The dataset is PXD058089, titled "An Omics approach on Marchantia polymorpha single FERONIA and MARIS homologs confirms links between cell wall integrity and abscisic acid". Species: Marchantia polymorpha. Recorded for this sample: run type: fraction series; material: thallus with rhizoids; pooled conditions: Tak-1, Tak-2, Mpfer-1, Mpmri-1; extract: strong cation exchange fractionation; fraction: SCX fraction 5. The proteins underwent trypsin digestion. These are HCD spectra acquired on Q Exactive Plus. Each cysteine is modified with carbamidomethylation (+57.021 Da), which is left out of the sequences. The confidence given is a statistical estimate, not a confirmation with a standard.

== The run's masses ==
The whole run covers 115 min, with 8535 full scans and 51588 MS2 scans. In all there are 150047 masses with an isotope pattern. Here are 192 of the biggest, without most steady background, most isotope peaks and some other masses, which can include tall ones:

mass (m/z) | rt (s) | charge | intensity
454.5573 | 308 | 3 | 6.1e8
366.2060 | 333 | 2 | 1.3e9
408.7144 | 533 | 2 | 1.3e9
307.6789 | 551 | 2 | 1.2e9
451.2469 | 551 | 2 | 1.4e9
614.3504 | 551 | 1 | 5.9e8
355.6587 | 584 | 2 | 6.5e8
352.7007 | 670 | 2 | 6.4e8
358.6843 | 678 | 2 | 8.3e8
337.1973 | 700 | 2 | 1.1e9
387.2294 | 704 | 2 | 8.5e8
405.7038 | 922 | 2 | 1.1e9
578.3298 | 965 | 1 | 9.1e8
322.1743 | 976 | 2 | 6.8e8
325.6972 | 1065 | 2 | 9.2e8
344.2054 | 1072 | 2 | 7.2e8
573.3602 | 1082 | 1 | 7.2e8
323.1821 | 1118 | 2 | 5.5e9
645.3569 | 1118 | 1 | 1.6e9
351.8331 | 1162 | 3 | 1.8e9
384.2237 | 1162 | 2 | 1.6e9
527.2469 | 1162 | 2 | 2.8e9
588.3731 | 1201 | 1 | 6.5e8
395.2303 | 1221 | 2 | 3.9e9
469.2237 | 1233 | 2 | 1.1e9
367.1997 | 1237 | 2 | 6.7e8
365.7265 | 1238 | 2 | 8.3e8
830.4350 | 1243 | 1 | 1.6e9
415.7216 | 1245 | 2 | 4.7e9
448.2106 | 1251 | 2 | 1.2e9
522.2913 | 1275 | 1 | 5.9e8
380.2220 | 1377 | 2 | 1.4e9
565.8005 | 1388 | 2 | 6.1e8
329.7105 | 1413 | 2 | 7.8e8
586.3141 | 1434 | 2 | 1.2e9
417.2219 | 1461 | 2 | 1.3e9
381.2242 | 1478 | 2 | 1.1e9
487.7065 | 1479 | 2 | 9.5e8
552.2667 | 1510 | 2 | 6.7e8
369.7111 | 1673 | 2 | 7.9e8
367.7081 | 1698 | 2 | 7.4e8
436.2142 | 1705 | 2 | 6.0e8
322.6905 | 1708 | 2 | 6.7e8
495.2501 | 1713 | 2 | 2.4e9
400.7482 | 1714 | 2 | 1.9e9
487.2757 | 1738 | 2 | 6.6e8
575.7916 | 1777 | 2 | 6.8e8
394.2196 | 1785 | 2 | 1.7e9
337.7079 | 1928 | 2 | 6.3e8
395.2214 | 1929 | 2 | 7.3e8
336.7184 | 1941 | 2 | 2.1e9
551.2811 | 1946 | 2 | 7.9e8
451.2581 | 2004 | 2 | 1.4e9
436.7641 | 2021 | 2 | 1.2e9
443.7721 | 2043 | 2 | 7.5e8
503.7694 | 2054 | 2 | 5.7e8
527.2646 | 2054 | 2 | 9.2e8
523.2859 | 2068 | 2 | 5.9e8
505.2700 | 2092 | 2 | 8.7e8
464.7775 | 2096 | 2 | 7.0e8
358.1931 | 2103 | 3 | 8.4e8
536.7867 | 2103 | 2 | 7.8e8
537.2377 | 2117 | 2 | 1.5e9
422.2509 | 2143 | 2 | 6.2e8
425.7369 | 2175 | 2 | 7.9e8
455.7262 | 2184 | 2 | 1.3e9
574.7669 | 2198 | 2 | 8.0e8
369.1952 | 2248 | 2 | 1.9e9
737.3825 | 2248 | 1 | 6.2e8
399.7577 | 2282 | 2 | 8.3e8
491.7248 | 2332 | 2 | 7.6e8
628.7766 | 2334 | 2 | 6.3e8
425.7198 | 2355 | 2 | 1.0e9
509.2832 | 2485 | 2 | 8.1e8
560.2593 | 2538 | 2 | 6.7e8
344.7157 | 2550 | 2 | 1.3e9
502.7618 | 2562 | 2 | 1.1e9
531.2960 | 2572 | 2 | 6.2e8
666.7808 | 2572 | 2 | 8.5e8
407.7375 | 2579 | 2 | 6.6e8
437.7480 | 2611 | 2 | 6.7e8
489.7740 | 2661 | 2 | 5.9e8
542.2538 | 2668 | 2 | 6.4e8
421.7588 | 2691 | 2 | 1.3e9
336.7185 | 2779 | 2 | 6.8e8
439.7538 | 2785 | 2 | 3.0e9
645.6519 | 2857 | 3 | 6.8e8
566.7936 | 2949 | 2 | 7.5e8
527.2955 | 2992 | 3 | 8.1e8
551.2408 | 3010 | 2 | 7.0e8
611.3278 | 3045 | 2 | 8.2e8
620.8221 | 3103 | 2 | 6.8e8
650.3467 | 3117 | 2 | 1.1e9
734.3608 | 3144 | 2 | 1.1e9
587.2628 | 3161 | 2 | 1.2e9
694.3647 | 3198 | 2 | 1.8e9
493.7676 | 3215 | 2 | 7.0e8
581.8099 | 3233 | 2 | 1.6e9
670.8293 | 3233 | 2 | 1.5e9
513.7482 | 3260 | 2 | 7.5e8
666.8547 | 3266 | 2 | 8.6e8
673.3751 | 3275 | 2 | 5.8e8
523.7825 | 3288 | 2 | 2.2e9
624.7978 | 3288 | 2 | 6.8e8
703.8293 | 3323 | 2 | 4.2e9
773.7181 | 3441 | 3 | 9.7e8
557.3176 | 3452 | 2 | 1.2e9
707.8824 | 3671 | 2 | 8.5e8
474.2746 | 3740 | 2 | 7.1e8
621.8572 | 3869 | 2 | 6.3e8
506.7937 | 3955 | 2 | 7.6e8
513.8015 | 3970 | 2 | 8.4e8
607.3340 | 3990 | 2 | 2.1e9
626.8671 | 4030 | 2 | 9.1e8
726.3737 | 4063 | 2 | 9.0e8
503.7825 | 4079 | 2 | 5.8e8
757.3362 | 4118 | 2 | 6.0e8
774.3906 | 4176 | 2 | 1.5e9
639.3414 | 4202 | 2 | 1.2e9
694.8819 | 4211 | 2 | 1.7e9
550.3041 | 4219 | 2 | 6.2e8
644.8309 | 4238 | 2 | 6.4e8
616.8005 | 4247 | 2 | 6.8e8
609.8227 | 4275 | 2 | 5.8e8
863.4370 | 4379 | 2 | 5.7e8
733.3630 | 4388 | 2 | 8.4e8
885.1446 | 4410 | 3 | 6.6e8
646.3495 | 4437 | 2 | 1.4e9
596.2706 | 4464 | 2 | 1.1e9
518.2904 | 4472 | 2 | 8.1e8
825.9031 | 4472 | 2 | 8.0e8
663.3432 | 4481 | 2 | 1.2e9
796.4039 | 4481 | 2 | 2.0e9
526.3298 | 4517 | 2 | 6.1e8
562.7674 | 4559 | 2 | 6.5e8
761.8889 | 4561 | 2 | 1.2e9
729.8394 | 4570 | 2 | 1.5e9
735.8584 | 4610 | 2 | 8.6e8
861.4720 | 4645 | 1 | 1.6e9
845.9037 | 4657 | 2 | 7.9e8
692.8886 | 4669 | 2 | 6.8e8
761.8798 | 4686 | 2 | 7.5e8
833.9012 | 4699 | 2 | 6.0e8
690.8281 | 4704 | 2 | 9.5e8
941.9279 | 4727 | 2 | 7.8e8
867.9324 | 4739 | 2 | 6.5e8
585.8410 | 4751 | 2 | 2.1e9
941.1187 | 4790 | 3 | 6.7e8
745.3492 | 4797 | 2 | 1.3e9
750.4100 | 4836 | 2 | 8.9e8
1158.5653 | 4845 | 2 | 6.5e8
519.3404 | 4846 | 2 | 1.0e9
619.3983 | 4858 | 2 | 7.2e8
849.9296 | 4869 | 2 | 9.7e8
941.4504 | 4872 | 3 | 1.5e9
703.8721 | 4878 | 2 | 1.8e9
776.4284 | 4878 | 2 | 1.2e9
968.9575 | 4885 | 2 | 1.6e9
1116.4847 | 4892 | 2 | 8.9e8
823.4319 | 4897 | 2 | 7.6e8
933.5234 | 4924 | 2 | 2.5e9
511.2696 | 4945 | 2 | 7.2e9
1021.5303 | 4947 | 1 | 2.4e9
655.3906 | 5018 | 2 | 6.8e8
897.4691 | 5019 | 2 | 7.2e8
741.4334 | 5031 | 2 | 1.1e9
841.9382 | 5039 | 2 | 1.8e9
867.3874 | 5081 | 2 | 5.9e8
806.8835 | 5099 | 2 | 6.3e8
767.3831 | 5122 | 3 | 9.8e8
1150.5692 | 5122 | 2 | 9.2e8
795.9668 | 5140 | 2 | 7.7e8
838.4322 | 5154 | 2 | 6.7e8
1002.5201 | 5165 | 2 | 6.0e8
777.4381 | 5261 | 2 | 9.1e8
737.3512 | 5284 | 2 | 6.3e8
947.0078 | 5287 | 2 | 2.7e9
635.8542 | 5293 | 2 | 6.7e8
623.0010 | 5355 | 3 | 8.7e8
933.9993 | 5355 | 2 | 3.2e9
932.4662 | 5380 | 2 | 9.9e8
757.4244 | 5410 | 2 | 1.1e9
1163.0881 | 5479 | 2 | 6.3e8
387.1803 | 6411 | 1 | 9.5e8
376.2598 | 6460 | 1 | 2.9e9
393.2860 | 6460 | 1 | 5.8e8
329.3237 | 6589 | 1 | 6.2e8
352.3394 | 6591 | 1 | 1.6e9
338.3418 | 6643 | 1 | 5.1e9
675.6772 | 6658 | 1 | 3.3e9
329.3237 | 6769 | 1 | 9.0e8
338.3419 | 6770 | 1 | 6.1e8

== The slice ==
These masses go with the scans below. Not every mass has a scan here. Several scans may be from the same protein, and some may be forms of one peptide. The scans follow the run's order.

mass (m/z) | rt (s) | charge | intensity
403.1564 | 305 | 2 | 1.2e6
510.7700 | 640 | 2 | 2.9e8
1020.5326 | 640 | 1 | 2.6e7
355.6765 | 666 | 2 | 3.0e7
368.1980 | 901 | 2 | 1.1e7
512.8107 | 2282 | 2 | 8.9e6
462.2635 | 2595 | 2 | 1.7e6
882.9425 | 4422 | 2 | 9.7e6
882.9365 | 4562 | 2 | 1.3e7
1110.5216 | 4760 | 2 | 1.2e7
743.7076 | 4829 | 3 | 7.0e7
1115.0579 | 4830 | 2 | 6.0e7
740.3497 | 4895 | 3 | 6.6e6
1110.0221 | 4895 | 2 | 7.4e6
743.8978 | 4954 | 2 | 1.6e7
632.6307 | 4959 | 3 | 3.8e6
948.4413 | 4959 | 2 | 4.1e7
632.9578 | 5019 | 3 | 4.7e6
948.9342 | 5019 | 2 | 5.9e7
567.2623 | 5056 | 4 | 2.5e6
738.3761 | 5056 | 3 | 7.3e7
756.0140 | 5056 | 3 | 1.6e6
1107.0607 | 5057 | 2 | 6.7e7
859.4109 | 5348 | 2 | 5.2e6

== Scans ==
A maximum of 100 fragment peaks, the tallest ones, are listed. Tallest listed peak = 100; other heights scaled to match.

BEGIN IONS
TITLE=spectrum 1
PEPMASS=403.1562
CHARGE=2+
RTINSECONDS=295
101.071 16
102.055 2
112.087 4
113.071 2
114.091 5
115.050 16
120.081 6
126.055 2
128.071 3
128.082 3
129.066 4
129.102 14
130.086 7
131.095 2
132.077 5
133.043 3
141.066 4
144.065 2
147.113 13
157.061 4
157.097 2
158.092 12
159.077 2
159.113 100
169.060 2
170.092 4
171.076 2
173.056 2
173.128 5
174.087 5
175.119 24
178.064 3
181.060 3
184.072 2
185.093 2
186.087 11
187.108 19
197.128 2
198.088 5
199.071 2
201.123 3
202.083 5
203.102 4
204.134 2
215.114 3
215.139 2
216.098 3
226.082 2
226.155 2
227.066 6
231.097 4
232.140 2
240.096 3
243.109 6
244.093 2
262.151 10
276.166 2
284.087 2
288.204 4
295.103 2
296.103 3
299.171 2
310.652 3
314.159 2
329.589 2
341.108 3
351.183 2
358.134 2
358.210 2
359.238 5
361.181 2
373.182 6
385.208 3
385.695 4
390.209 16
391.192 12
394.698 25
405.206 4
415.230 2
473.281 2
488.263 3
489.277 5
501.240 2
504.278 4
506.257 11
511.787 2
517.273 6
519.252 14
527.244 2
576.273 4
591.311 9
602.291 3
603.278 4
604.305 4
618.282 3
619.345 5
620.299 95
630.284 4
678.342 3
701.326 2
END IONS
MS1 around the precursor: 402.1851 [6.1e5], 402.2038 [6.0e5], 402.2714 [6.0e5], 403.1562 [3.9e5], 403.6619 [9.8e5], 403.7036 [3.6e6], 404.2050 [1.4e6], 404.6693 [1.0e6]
Top candidate: no confident match

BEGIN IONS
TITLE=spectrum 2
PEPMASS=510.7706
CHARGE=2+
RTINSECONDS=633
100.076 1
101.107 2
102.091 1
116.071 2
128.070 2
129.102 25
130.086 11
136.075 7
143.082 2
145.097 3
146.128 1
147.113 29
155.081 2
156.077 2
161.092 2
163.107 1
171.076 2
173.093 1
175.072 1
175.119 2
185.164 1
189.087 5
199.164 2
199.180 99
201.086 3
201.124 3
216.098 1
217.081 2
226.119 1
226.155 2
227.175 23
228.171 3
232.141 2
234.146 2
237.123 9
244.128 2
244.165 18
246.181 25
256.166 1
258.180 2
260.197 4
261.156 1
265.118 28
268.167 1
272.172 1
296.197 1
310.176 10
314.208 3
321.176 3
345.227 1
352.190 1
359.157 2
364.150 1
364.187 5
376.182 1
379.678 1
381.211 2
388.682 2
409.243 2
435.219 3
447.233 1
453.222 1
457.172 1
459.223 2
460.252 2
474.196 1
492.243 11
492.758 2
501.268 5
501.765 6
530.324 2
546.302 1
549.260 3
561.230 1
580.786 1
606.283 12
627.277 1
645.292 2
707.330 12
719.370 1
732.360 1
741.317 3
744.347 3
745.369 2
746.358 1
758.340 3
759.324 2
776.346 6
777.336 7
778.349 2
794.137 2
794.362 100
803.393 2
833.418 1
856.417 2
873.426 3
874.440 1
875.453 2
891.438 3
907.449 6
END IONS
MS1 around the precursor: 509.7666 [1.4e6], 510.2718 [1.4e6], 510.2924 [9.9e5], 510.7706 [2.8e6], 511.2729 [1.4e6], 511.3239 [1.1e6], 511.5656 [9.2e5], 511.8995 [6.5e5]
Top candidate: LISTGNNSSK - very high, 99%
Ion assignments: y1 147.113, y2 234.146, y3 321.176, y4 435.219, y5 549.260, y6 606.283, y7 707.330, y8 794.362, y9 907.449, b2 227.175, b3 314.208, y1-H2O 129.102, y1-NH3 130.086, y8-H2O 776.346, y8-NH3 777.336, y8-H2O^2 388.682, b3-H2O 296.197, b9-H2O 856.417, a2 199.180, prec-H2O^2 501.765, ST-CO internal 161.092, ST-H2O internal 171.076, SS internal 175.072, ST internal 189.087, IS internal 201.124, K immonium 101.107

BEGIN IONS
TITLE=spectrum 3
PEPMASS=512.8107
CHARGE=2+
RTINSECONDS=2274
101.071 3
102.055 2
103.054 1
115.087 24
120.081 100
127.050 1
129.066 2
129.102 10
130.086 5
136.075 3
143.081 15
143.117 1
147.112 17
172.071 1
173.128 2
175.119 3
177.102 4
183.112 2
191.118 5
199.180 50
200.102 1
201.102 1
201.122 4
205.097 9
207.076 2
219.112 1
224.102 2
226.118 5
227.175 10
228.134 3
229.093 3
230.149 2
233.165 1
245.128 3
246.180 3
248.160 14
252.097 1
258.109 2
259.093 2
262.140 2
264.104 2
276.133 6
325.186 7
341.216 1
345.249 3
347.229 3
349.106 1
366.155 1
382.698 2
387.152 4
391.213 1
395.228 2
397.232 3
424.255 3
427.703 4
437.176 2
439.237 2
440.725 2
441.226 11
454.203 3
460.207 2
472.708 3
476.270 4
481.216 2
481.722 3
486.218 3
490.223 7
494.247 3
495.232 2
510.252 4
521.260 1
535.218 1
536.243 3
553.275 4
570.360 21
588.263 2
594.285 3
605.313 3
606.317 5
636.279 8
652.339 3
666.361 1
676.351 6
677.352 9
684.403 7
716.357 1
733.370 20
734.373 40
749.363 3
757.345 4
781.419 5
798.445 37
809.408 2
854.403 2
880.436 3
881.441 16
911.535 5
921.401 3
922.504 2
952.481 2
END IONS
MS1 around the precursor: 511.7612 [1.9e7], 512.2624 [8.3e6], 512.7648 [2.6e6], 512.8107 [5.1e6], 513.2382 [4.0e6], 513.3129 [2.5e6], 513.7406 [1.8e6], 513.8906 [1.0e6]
Top candidate: LINNPQVVK - very high, 99%
Ion assignments: y1 147.112, y2 246.180, y3 345.249, y5 570.360, y6 684.403, y7 798.445, y8 911.535, b2 227.175, b3 341.216, y1-H2O 129.102, y1-NH3 130.086, y7-NH3 781.419, y7-NH3^2 391.213, a2 199.180, PQV internal 325.186, PQVV internal 424.255, NNPQ internal 454.203, Q immonium 101.071
Apparently also in the isolation window: AAFGAEEVTK/2 at m/z 511.76, with b2 143.081, y2 248.160, y3 347.229, y4 476.270, y5 605.313, y6 676.351, y7 733.370, y8 880.436

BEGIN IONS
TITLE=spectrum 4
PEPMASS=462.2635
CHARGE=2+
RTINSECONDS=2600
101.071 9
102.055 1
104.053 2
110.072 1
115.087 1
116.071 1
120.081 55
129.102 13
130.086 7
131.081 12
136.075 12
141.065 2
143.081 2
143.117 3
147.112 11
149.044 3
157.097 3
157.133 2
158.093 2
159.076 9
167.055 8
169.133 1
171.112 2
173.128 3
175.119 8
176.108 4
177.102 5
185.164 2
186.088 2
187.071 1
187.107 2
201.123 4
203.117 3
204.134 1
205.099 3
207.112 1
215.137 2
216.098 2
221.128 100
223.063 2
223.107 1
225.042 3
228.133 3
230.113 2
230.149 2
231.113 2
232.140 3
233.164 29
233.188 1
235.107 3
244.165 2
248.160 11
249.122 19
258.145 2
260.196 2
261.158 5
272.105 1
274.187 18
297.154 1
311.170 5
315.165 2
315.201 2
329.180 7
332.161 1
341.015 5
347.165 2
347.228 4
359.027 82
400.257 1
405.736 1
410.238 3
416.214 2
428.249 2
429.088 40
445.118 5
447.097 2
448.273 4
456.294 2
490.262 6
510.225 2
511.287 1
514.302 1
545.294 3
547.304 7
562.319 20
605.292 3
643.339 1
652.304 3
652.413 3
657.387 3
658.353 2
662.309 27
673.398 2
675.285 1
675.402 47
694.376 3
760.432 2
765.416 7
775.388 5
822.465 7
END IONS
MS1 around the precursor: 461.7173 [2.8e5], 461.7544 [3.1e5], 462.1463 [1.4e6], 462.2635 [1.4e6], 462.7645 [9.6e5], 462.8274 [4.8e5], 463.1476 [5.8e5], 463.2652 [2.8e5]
Top candidate: TFINTVTK - very high, 99%
Ion assignments: y1 147.112, y2 248.160, y3 347.228, y4 448.273, y5 562.319, y6 675.402, y7 822.465, b2 249.122, y1-H2O 129.102, y1-NH3 130.086, y2-H2O 230.149, y5-NH3 545.294, y6-H2O 657.387, b2-H2O 231.113, b6-H2O 658.353, a2 221.128, NTV-H2O internal 297.154, INT-H2O internal 311.170, NTV internal 315.165, INT internal 329.180, NTVT internal 416.214, INTV internal 428.249, F immonium 120.081

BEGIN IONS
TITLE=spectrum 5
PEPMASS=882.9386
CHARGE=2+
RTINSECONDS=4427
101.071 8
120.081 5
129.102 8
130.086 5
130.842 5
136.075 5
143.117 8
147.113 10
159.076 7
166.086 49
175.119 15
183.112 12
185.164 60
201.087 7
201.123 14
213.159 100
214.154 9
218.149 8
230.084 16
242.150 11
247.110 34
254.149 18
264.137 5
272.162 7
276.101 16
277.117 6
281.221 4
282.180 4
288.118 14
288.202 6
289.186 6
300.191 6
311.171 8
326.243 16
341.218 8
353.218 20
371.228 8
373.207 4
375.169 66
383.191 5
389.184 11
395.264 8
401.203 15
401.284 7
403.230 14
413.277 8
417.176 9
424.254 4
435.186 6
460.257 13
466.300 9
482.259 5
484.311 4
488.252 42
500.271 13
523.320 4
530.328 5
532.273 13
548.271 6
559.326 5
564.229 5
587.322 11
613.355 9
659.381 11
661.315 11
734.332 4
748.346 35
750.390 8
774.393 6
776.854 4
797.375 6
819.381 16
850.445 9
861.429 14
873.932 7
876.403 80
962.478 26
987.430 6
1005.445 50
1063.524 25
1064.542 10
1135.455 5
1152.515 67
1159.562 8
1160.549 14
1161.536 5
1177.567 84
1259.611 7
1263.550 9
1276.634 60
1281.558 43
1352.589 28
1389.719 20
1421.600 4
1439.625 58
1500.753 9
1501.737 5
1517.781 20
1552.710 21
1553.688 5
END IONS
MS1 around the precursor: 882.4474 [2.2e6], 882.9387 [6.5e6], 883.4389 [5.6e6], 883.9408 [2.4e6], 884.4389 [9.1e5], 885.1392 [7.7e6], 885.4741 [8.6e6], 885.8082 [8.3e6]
Top candidate: LVISAEFEGASEENAAK - very high, 99%
Ion assignments: y1 147.113, y2 218.149, y3 289.186, y4 403.230, y5 532.273, y6 661.315, y7 748.346, y8 819.381, y9 876.403, y10 1005.445, y11 1152.515, y12 1281.558, y13 1352.589, y14 1439.625, y15 1552.710, y15^2 776.854, b2 213.159, b3 326.243, b4 413.277, b5 484.311, b6 613.355, y1-H2O 129.102, y1-NH3 130.086, y2-NH3 201.123, y3-NH3 272.162, y10-H2O 987.430, y12-H2O 1263.550, b4-H2O 395.264, b5-H2O 466.300, a2 185.164, prec-H2O^2 873.932, SA internal 159.076, AE internal 201.087, EF internal 277.117, VIS-H2O internal 282.180, SAE internal 288.118, VIS internal 300.191, VISA internal 371.228, ISAE internal 401.203, SAEF internal 435.186, F immonium 120.081

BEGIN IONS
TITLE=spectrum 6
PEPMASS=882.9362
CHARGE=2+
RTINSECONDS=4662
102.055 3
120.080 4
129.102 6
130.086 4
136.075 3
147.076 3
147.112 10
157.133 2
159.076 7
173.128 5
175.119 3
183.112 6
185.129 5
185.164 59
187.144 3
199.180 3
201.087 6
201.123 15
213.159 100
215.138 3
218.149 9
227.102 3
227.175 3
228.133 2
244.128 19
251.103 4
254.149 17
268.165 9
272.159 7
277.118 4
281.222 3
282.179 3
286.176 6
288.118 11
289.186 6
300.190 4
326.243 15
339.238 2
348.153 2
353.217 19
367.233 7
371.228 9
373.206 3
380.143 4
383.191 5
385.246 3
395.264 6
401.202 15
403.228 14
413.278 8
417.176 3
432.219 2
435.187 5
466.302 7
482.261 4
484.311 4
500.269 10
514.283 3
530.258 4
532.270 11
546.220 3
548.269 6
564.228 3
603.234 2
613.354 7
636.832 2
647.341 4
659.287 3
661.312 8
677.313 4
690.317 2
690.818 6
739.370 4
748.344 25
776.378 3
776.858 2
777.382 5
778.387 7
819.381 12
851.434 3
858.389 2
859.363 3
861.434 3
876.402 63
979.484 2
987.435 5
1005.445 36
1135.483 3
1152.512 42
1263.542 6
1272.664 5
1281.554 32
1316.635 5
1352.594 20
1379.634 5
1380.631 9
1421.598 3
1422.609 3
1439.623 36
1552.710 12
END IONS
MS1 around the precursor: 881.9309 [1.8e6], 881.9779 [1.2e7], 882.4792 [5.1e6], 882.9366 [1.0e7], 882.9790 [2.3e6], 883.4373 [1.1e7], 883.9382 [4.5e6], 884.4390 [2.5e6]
The same precursor as scan 5, but 4 min later. The peaks in common include scan 5's y9, y10, y11, y12, y13, y14, y15 and y15^2.
Top candidate: LVISAEFEGASEENAAK - very high, 99%
Ion assignments: y1 147.112, y2 218.149, y3 289.186, y4 403.228, y5 532.270, y6 661.312, y7 748.344, y8 819.381, y9 876.402, y10 1005.445, y11 1152.512, y12 1281.554, y13 1352.594, y14 1439.623, y15 1552.710, y15^2 776.858, b2 213.159, b3 326.243, b4 413.278, b5 484.311, b6 613.354, y1-H2O 129.102, y1-NH3 130.086, y2-NH3 201.123, y3-NH3 272.159, y9-H2O 858.389, y10-H2O 987.435, y11-NH3 1135.483, y12-H2O 1263.542, y14-NH3 1422.609, b4-H2O 395.264, b5-H2O 466.302, a2 185.164, SA internal 159.076, AE internal 201.087, EF internal 277.118, VIS-H2O internal 282.179, SAE internal 288.118, VIS internal 300.190, AEF internal 348.153, VISA internal 371.228, ISAE internal 401.202, SAEF internal 435.187, E immonium 102.055, F immonium 120.080

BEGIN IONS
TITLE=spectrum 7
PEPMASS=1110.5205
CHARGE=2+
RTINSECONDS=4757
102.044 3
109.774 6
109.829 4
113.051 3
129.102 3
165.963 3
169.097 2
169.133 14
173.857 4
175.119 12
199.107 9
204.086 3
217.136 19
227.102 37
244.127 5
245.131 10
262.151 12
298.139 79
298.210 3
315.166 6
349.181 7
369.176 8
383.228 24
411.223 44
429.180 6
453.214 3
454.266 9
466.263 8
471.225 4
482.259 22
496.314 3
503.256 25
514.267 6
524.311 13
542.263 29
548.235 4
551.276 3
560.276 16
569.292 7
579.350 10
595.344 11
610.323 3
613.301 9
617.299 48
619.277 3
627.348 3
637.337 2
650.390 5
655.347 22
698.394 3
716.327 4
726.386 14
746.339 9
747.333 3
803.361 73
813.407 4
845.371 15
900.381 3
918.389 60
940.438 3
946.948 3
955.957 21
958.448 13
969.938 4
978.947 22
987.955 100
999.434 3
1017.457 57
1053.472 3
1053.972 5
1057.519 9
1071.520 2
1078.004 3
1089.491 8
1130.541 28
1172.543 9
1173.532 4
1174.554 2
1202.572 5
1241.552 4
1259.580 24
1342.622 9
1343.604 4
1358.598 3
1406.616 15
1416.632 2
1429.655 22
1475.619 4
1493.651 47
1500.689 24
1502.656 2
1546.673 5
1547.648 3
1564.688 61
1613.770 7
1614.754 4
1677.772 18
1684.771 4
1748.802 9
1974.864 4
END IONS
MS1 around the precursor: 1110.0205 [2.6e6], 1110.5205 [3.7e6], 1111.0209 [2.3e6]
Top candidate: LMPEAIASM(ox)EIVDGEGGPGSSR via the M+1 peak - very high, 99%
Ion assignments: y1 175.119, y2 262.151, y3 349.181, y5 503.256, y6 560.276, y7 617.299, y8 746.339, y9 803.361, y10 918.389, y11 1017.457, y12 1130.541, y13 1259.580, y14 1406.616, y15 1493.651, y15^2 747.333, y16 1564.688, y17 1677.772, y18 1748.802, y20^2 987.955, y21^2 1053.472, b2 245.131, b4 471.225, b5 542.263, b6 655.347, b7 726.386, b10 1089.491, b11 1202.572, y10-H2O 900.381, y14-CH4SO 1342.622, y15-CH4SO 1429.655, y16-CH4SO 1500.689, y16-H2O 1546.673, y16-NH3 1547.648, y17-CH4SO 1613.770, y20-CH4SO^2 955.957, y20-H2O^2 978.947, b4-H2O 453.214, b6-H2O 637.337, a2 217.136, a5 514.267, a6 627.348, a7 698.394, PE-CO internal 199.107, PE internal 227.102, PEA internal 298.139, PEAI internal 411.223, MPEA internal 429.180, PEAIA internal 482.259, PEAIAS internal 569.292, y21^2 iso1 1053.972

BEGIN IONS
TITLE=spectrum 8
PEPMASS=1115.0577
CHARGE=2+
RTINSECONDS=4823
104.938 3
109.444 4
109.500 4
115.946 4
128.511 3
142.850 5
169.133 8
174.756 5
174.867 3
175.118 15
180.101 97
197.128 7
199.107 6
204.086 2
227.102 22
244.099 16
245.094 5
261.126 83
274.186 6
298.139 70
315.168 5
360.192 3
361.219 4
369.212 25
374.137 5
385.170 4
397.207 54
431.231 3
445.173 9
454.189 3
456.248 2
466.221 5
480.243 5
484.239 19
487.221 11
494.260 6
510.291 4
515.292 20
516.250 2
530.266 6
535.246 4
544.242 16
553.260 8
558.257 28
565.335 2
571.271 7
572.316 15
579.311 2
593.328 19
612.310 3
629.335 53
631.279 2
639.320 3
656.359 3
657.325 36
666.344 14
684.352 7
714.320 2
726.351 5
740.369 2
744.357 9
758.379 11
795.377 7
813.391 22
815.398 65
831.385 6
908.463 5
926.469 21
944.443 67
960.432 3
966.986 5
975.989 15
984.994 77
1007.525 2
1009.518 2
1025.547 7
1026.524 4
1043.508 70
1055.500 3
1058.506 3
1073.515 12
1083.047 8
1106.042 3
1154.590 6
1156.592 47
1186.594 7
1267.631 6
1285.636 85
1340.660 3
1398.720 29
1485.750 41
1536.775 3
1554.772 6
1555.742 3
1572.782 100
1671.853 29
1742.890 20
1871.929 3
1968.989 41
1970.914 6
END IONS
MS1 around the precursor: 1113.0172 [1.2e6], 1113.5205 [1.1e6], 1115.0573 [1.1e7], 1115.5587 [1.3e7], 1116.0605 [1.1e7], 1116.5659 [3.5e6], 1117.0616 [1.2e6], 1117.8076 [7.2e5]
Top candidate: IM(ox)PEAVSSIEIVEGEGGPGSVR - very high, 99%
Ion assignments: y1 175.118, y2 274.186, y3 361.219, y5 515.292, y6 572.316, y7 629.335, y8 758.379, y9 815.398, y10 944.443, y11 1043.508, y12 1156.592, y13 1285.636, y14 1398.720, y15 1485.750, y16 1572.782, y17 1671.853, y18 1742.890, y19 1871.929, y20 1968.989, y20^2 984.994, y21^2 1058.506, b2 261.126, b4 487.221, b5 558.257, b6 657.325, b7 744.357, b8 831.385, b10 1073.515, b11 1186.594, y7-NH3 612.310, y8-H2O 740.369, y13-H2O 1267.631, y16-H2O 1554.772, y16-NH3 1555.742, y20-H2O^2 975.989, b2-CH4SO 197.128, b5-CH4SO 494.260, b6-CH4SO 593.328, b6-H2O 639.320, b7-H2O 726.351, b9-H2O 926.469, b10-CH4SO 1009.518, b10-H2O 1055.500, b15-CH4SO 1536.775, a5 530.266, prec-H2O^2 1106.042, PE-CO internal 199.107, PE internal 227.102, M(ox)P internal 245.094, PEA internal 298.139, M(ox)PE internal 374.137, PEAV internal 397.207, M(ox)PEA internal 445.173, PEAVS internal 484.239, PEAVSS internal 571.271

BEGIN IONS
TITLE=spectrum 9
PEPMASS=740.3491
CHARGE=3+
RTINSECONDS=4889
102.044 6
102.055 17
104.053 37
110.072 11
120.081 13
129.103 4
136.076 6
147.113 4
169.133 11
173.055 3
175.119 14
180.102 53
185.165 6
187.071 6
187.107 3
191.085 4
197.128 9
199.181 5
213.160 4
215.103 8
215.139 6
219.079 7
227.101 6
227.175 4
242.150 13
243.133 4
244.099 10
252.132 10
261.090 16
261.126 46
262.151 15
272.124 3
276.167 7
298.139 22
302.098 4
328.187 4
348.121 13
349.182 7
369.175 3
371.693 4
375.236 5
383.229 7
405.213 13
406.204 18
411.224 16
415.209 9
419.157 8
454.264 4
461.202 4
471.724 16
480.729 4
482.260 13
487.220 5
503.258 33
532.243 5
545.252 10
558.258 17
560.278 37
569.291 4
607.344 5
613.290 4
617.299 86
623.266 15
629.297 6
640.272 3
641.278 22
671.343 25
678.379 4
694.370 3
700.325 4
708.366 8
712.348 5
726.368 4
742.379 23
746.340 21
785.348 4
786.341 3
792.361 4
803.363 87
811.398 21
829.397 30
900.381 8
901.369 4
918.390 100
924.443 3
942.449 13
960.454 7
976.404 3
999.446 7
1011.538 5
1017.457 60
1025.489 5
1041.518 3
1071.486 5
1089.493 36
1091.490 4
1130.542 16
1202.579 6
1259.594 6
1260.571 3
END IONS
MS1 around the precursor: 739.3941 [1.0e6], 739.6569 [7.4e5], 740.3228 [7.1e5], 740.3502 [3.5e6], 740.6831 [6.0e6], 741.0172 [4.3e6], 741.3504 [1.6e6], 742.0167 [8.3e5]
Top candidate: LM(ox)PEAIASMEIVDGEGGPGSSR - very high, 99%
Ion assignments: y1 175.119, y2 262.151, y3 349.182, y4 406.204, y5 503.258, y5^2 252.132, y6 560.278, y7 617.299, y8 746.340, y9 803.363, y10 918.390, y11 1017.457, y12 1130.542, y13 1259.594, b2 261.126, b4 487.220, b5 558.258, b6 671.343, b7 742.379, b9 960.454, b10 1089.493, b11 1202.579, y9-H2O 785.348, y9-NH3 786.341, y10-H2O 900.381, y10-NH3 901.369, y11-H2O 999.446, b2-CH4SO 197.128, b6-CH4SO 607.344, b7-CH4SO 678.379, b8-H2O 811.398, b9-H2O 942.449, b10-CH4SO 1025.489, b10-H2O 1071.486, DG internal 173.055, IV-CO internal 185.165, GE internal 187.071, VD-CO internal 187.107, SM-CO internal 191.085, IV internal 213.160, VD internal 215.103, EI-CO internal 215.139, SM internal 219.079, PE internal 227.101, EI internal 243.133, ME internal 261.090, VDG internal 272.124, PEA internal 298.139, DGE internal 302.098, IVD internal 328.187, SME internal 348.121, PEAI internal 411.224, ASME internal 419.157, SMEI internal 461.202, PEAIA internal 482.260, PEAIAS internal 569.291, E immonium 102.055, M immonium 104.053

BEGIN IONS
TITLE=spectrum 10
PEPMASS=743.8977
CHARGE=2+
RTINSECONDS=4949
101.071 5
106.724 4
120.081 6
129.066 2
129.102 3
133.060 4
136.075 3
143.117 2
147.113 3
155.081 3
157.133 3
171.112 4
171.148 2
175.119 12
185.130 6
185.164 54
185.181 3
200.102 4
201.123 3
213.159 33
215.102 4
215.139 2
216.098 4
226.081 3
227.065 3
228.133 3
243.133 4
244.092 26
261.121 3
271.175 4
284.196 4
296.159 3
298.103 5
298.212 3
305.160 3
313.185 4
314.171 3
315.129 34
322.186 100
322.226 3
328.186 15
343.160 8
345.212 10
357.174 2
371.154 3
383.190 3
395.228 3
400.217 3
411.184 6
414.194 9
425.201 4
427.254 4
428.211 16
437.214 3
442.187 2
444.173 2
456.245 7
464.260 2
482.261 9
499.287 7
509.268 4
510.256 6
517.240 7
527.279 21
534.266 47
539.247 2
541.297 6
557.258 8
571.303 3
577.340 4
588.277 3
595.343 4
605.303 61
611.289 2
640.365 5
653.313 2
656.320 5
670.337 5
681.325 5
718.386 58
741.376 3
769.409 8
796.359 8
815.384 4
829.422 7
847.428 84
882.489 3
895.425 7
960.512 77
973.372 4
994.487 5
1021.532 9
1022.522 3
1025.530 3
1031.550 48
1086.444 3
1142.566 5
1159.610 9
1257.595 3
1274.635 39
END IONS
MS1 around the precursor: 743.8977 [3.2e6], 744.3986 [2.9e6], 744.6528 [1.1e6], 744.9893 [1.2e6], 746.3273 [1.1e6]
Top candidate: LVDQALEIAPDFR - very high, 99%
Ion assignments: y1 175.119, y2 322.186, y3 437.214, y4 534.266, y5 605.303, y6 718.386, y7 847.428, y8 960.512, y9 1031.550, y10 1159.610, y11 1274.635, b2 213.159, b3 328.186, b4 456.245, b5 527.279, b6 640.365, b7 769.409, b8 882.489, y2-NH3 305.160, y4-NH3 517.240, y5-NH3 588.277, y7-H2O 829.422, y10-H2O^2 571.303, b5-H2O 509.268, b5-NH3 510.256, a2 185.164, a5 499.287, AL-CO internal 157.133, AL internal 185.130, QA internal 200.102, VD internal 215.102, LE-CO internal 215.139, DQ-CO internal 216.098, LE internal 243.133, DQ internal 244.092, ALE-H2O internal 296.159, QAL internal 313.185, ALE internal 314.171, DQA internal 315.129, VDQ internal 343.160, VDQA internal 414.194, ALEI internal 427.254, DQAL internal 428.211, Q immonium 101.071, F immonium 120.081

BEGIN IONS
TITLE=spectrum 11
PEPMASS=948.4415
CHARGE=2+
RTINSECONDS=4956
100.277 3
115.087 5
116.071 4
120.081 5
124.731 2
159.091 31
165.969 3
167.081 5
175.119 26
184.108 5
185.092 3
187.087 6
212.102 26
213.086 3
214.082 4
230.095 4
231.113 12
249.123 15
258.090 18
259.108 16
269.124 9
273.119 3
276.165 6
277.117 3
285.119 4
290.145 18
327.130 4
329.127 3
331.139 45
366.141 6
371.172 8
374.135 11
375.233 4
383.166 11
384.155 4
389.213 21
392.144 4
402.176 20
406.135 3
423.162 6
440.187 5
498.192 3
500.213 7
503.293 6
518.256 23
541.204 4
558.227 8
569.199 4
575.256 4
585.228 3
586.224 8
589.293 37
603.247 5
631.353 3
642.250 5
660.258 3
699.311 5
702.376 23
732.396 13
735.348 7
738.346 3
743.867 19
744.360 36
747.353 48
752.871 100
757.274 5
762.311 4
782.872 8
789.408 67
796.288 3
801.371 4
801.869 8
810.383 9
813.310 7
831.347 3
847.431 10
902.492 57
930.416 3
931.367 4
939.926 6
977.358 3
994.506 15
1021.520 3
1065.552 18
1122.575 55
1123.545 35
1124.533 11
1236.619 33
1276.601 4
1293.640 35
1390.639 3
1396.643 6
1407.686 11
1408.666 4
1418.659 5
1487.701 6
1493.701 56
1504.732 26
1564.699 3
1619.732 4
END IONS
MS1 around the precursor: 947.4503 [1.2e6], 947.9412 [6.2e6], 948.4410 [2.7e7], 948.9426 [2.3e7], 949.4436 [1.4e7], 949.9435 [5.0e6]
Top candidate: EFDPNGNGYLSLAEVDR - very high, 99%
Ion assignments: y1 175.119, y2 290.145, y3 389.213, y4 518.256, y5 589.293, y6 702.376, y7 789.408, y8 902.492, y9 1065.552, y10 1122.575, y11 1236.619, y12 1293.640, y13 1407.686, y14 1504.732, y14^2 752.871, y15^2 810.383, b2 277.117, b3 392.144, b6 660.258, y2-NH3 273.119, y14-NH3 1487.701, y14-H2O^2 743.867, y14-NH3^2 744.360, y15-H2O^2 801.371, y15-NH3^2 801.869, b2-H2O 259.108, b3-H2O 374.135, b5-H2O 585.228, b6-H2O 642.250, b7-NH3 757.274, b8-H2O 813.310, b9-NH3 977.358, a2 249.123, prec-NH3^2 939.926, PN-CO internal 184.108, DP-CO internal 185.092, PN internal 212.102, DP internal 213.086, PNG internal 269.124, DPN internal 327.130, PNGN internal 383.166, PNGNG internal 440.187, PNGNGY internal 603.247, F immonium 120.081
Apparently also in the isolation window: SGWAPCIEFDTQGAVTR/2 at m/z 947.94, with y2 276.165, b3 331.139, y3 375.233, b4 402.176, y5 503.293, y6 631.353, y7 732.396, y12 1396.643, y13 1493.701

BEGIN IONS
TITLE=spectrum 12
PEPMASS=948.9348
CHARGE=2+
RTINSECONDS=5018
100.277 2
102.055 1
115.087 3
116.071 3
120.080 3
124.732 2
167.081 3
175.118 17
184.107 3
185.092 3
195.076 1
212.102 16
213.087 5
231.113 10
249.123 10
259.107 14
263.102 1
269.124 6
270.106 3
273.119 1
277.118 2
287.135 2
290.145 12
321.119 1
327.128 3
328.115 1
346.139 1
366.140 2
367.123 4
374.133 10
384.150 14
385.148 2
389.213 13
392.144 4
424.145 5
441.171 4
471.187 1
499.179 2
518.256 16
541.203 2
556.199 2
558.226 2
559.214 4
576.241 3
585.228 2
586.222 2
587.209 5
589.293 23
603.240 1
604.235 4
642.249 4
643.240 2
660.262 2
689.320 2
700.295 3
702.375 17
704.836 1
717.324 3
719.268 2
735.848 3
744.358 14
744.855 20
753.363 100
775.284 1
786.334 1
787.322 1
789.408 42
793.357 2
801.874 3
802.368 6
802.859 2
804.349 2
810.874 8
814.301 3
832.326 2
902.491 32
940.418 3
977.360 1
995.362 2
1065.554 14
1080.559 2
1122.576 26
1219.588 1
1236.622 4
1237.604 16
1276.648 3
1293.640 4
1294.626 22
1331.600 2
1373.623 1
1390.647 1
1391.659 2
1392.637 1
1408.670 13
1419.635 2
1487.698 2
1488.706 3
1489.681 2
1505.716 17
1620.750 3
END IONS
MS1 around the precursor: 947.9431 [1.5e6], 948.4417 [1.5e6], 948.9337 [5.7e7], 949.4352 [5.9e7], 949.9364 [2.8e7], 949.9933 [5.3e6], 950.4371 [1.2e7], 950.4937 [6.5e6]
Relative to scan 11, the neutral mass is about 0.99 Da heavier. Recurring here: that scan's y3, y4, y5, y6, y7, y8, y9 and y10. Moved by the same mass, divided by the ion's charge: that scan's y11 to 1237.604, y12 to 1294.626, y13 to 1408.670, y14 to 1505.716, y14^2 to 753.363.
Top candidate: EFDPNGN(deam)GYLSLAEVDR - very high, 99%
Ion assignments: y1 175.118, y2 290.145, y3 389.213, y4 518.256, y5 589.293, y6 702.375, y7 789.408, y8 902.491, y9 1065.554, y10 1122.576, y11 1237.604, y12 1294.626, y13 1408.670, y13^2 704.836, y14 1505.716, y14^2 753.363, y15 1620.750, y15^2 810.874, b2 277.118, b3 392.144, b5 603.240, b6 660.262, b7 775.284, b9 995.362, y2-NH3 273.119, y11-H2O 1219.588, y13-H2O 1390.647, y14-H2O 1487.698, y14-H2O^2 744.358, y14-NH3^2 744.855, y15-H2O^2 801.874, y15-NH3^2 802.368, b2-H2O 259.107, b3-H2O 374.133, b4-H2O 471.187, b5-H2O 585.228, b6-H2O 642.249, b6-NH3 643.240, b8-H2O 814.301, b9-H2O 977.360, a1 102.055, a2 249.123, prec-NH3^2 940.418, PN-CO internal 184.107, DP-CO internal 185.092, PN internal 212.102, DP internal 213.087, FD internal 263.102, PNG internal 269.124, DPN internal 327.128, DPNG internal 384.150, PNGN(deam)G internal 441.171, PNGN(deam)GY internal 604.235, F immonium 120.080

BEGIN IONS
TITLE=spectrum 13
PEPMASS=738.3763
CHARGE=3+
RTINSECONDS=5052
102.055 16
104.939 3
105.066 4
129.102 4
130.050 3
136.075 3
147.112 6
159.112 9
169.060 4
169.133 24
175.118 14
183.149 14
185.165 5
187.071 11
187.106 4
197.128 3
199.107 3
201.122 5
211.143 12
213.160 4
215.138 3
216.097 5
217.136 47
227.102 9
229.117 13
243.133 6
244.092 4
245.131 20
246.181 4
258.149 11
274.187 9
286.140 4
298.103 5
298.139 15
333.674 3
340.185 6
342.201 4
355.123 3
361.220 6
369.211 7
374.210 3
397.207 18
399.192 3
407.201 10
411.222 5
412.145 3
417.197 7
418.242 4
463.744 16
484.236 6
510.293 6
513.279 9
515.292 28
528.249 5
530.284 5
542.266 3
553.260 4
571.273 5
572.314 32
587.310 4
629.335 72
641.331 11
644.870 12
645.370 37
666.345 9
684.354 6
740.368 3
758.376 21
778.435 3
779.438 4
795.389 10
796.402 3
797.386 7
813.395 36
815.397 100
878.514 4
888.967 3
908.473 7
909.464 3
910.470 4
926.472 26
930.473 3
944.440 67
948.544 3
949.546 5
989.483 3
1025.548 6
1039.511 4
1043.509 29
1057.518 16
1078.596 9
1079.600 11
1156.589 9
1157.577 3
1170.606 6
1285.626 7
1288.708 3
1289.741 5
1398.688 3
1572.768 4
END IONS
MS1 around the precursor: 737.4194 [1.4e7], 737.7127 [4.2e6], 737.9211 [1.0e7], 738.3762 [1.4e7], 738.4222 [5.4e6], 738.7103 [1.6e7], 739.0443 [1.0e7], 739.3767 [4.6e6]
Relative to scan 8, this peptide measures about 15.99 Da lighter. Recurring here: scan 8's y6, y7, y8, y10, y11, y12, y13 and y16. Shifted by that mass: scan 8's b2 to 245.131, b5 to 542.266, b6 to 641.331, b8 to 815.397, b10 to 1057.518.
Top candidate: IMPEAVSSIEIVEGEGGPGSVR - very high, 99%
Ion assignments: y1 175.118, y2 274.187, y3 361.220, y4 418.242, y5 515.292, y5^2 258.149, y6 572.314, y7 629.335, y8 758.376, y10 944.440, y11 1043.509, y12 1156.589, y13 1285.626, y16 1572.768, b2 245.131, b5 542.266, b6 641.331, b8 815.397, b10 1057.518, b11 1170.606, y8-H2O 740.368, b8-H2O 797.386, b9-H2O 910.470, b10-H2O 1039.511, a2 217.136, VS-CO internal 159.112, EG-H2O internal 169.060, IV-CO internal 185.165, EG internal 187.071, VS internal 187.106, PE-CO internal 199.107, SI internal 201.122, IV internal 213.160, IE-CO internal 215.138, PE internal 227.102, VE internal 229.117, IE internal 243.133, GEG internal 244.092, VEG internal 286.140, PEA internal 298.139, EIV internal 342.201, PEAV internal 397.207, SSIE internal 417.197, PEAVS internal 484.236, PEAVSS internal 571.273, E immonium 102.055

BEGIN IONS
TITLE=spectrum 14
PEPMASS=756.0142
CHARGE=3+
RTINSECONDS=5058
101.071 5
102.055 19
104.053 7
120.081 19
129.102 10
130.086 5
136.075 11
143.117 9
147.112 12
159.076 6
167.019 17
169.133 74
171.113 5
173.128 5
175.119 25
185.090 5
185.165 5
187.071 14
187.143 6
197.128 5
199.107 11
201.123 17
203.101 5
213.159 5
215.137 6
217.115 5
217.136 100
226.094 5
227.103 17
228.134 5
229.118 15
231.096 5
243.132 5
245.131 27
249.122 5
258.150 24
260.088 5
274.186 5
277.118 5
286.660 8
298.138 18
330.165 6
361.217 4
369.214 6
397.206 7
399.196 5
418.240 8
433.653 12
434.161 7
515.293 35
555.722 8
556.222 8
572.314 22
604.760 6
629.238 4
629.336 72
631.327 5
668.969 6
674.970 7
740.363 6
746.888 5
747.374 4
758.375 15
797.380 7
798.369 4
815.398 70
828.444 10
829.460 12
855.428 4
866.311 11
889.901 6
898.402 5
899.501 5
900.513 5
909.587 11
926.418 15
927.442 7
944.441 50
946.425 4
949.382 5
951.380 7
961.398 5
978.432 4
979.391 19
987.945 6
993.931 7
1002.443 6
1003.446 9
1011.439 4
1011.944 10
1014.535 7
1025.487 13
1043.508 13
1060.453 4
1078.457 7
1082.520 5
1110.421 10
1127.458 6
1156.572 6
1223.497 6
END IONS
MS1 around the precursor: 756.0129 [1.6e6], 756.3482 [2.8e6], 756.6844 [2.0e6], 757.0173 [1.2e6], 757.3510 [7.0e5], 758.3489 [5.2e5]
Against scan 13, this peptide measures about 52.91 Da heavier. Shared peaks include scan 13's y4, y5, y5^2, y6, y7, y8, y10 and y11. Moved by the same mass: scan 13's b10 to 1110.421.
Top candidate: IMPEAVSSIEIVEGEGGPGSVR with an iron(III) ion in place of three protons (+52.911 Da); the site is not settled - high, 90%
Ion assignments: y1 175.119, y2 274.186, y3 361.217, y4 418.240, y5 515.293, y5^2 258.150, y6 572.314, y6^2 286.660, y7 629.336, y8 758.375, y10 944.441, y11 1043.508, y18^2 898.402, y20^2 1011.439, b2 245.131, b8 815.398, b10 1110.421, y8-H2O 740.363, y9-NH3 798.369, y9-H2O^2 399.196, y11-H2O 1025.487, y20-H2O^2 1002.443, b8-H2O 797.380, a2 217.136, AV-CO internal 143.117, EG-CO internal 159.076, AV internal 171.113, SI-CO internal 173.128, IV-CO internal 185.165, EG internal 187.071, PE-CO internal 199.107, SI internal 201.123, IV internal 213.159, PE internal 227.103, VE internal 229.118, PEA internal 298.138, PEAV internal 397.206, E immonium 102.055, M immonium 104.053, y20^2 iso1 1011.944

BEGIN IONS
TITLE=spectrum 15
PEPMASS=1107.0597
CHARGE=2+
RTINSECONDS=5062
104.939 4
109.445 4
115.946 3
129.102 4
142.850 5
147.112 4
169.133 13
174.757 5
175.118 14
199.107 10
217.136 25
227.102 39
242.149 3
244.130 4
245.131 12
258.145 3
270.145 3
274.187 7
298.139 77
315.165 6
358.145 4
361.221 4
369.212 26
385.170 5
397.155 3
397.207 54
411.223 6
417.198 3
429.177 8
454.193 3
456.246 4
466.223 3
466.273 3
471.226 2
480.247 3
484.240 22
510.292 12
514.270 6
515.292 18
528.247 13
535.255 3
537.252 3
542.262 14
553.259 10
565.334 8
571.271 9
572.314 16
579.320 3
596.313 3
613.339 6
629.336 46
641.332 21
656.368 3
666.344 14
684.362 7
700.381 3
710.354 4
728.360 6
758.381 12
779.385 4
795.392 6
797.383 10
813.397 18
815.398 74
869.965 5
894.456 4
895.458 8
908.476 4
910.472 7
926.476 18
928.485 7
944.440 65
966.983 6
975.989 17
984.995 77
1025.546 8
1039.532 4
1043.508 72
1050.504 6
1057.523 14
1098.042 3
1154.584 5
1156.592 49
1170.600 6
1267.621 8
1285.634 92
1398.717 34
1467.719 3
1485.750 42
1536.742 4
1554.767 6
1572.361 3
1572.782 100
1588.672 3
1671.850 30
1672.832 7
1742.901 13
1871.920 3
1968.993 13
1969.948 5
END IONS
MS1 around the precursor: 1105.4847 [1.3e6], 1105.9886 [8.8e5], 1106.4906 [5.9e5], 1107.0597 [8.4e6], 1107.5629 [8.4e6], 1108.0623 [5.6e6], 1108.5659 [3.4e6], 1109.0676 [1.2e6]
Same neutral mass as scan 13, at another charge and at about the same time. The peaks in common include scan 13's y6, y7, y8, y10, y11, y12, y13 and y16.
Top candidate: IMPEAVSSIEIVEGEGGPGSVR - very high, 99%
Ion assignments: y1 175.118, y2 274.187, y3 361.221, y5 515.292, y6 572.314, y7 629.336, y8 758.381, y10 944.440, y11 1043.508, y12 1156.592, y13 1285.634, y15 1485.750, y16 1572.782, y17 1671.850, y18 1742.901, y19 1871.920, y20 1968.993, y20^2 984.995, b2 245.131, b4 471.226, b5 542.262, b6 641.332, b7 728.360, b8 815.398, b9 928.485, b10 1057.523, b11 1170.600, b13 1398.717, y13-H2O 1267.621, y16-H2O 1554.767, y20-H2O^2 975.989, b7-H2O 710.354, b8-H2O 797.383, b9-H2O 910.472, a2 217.136, a5 514.270, a6 613.339, prec-H2O^2 1098.042, PE-CO internal 199.107, PE internal 227.102, GSV internal 244.130, AVS internal 258.145, PEA internal 298.139, MPE internal 358.145, PEAV internal 397.207, SSIE internal 417.198, MPEA internal 429.177, PEAVS internal 484.240, PEAVSS internal 571.271

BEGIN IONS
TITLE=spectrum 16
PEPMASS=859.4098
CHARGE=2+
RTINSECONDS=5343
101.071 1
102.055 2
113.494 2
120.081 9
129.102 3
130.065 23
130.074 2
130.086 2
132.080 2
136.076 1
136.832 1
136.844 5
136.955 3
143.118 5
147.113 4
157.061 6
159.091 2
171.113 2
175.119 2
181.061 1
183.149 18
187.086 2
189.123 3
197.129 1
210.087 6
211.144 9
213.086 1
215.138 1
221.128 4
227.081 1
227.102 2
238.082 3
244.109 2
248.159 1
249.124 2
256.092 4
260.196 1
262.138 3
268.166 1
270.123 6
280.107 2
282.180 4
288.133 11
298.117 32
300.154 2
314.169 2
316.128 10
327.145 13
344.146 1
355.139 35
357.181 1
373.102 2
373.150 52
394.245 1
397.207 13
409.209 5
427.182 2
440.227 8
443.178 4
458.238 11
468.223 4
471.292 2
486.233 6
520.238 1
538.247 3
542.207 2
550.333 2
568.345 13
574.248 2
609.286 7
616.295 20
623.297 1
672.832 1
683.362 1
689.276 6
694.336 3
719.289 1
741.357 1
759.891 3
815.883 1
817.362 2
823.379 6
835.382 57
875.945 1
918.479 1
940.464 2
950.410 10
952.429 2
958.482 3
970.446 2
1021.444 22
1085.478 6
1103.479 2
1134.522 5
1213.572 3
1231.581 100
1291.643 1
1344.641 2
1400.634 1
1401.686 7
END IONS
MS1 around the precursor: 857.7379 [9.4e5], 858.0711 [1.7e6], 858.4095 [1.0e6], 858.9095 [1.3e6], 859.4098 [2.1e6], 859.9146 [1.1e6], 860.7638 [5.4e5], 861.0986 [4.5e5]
Top candidate: EWGLPIADPEAEFDK via the M+1 peak - very high, 99%
Ion assignments: y1 147.113, y2 262.138, y3 409.209, y4 538.247, y5 609.286, y7 835.382, y8 950.410, y9 1021.444, y10 1134.522, y11 1231.581, y11^2 616.295, y12^2 672.832, y13 1401.686, b2 316.128, b3 373.150, b4 486.233, y1-H2O 129.102, y1-NH3 130.086, y4-H2O 520.238, y11-H2O 1213.572, b2-H2O 298.117, b3-H2O 355.139, b4-H2O 468.223, a1 102.055, a2 288.133, a4 458.238, GL-CO internal 143.118, GL internal 171.113, LP-CO internal 183.149, LP internal 211.144, DP internal 213.086, PE internal 227.102, WG internal 244.109, GLP internal 268.166, PIA internal 282.180, IAD internal 300.154, PIAD internal 397.207, PEAE internal 427.182, PEAEF internal 574.248, PEAEFD internal 689.276, F immonium 120.081, W immonium 159.091

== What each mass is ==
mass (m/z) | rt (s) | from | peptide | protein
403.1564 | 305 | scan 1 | unknown | -
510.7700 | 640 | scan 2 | LISTGNNSSK | a variant or close relative of Bet v I/Major latex protein domain-containing protein (A0A176VUB5)
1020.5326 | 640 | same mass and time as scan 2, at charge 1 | LISTGNNSSK | a variant or close relative of Bet v I/Major latex protein domain-containing protein (A0A176VUB5)
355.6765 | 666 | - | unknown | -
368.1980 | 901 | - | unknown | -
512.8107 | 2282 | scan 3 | LINNPQVVK | HORMA domain-containing protein (A0A176W2H6)
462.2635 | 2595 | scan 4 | TFINTVTK | HORMA domain-containing protein (A0A176W2H6)
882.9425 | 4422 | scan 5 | LVISAEFEGASEENAAK | a variant or close relative of Bet v I/Major latex protein domain-containing protein (A0A176VUB5)
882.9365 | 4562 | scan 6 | LVISAEFEGASEENAAK | a variant or close relative of Bet v I/Major latex protein domain-containing protein (A0A176VUB5)
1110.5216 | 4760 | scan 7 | LMPEAIASM(ox)EIVDGEGGPGSSR via the M+1 peak | Bet v I/Major latex protein domain-containing protein (A0A176VUB5)
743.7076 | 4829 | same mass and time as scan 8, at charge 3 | IM(ox)PEAVSSIEIVEGEGGPGSVR | a variant or close relative of Bet v I/Major latex protein domain-containing protein (A0A176VUB5)
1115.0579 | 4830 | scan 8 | IM(ox)PEAVSSIEIVEGEGGPGSVR | a variant or close relative of Bet v I/Major latex protein domain-containing protein (A0A176VUB5)
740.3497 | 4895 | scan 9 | LM(ox)PEAIASMEIVDGEGGPGSSR | Bet v I/Major latex protein domain-containing protein (A0A176VUB5)
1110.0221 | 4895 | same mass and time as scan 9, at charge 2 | LM(ox)PEAIASMEIVDGEGGPGSSR | Bet v I/Major latex protein domain-containing protein (A0A176VUB5)
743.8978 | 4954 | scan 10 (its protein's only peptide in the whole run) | LVDQALEIAPDFR | Mitochondrial fission 1 protein (A0AAF6BE34) (rests on one peptide)
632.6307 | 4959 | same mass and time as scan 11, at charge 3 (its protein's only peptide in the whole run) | EFDPNGNGYLSLAEVDR | EF-hand domain-containing protein (A0AAF6BKG3) (rests on one peptide)
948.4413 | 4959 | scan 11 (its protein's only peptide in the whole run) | EFDPNGNGYLSLAEVDR | EF-hand domain-containing protein (A0AAF6BKG3) (rests on one peptide)
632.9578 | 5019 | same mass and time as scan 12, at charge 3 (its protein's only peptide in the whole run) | EFDPNGN(deam)GYLSLAEVDR | EF-hand domain-containing protein (A0AAF6BKG3) (rests on one peptide)
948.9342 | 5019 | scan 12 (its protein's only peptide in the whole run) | EFDPNGN(deam)GYLSLAEVDR | EF-hand domain-containing protein (A0AAF6BKG3) (rests on one peptide)
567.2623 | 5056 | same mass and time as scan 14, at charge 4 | IMPEAVSSIEIVEGEGGPGSVR and an iron(III) ion in place of three protons (+52.911 Da), position not fixed by the fragments | a variant or close relative of Bet v I/Major latex protein domain-containing protein (A0A176VUB5)
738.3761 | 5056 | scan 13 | IMPEAVSSIEIVEGEGGPGSVR | a variant or close relative of Bet v I/Major latex protein domain-containing protein (A0A176VUB5)
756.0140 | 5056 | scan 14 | IMPEAVSSIEIVEGEGGPGSVR + an iron(III) ion in place of three protons (+52.911 Da) (site open) | a variant or close relative of Bet v I/Major latex protein domain-containing protein (A0A176VUB5)
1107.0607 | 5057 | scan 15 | IMPEAVSSIEIVEGEGGPGSVR | a variant or close relative of Bet v I/Major latex protein domain-containing protein (A0A176VUB5)
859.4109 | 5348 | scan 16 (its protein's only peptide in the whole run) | EWGLPIADPEAEFDK via the M+1 peak | EF-hand domain-containing protein (A0AAF6BKG3) (rests on one peptide)

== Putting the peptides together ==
- Scans 2, 5, 6, 7, 8, 9, 13, 14 and 15: 4 peptides of Bet v I/Major latex protein domain-containing protein (AXG93_4776s1190, A0A176VUB5) or of its close relatives.
- Scans 3 and 4: 2 peptides of HORMA domain-containing protein (AXG93_131s1260, A0A176W2H6). These scans cover residues 63-70 and 174-182 of its 203 residues.
- Scans 11, 12 and 16: 2 peptides of EF-hand domain-containing protein (Mp_5g20600, A0AAF6BKG3). These scans cover residues 28-44 and 131-145 of its 175 residues.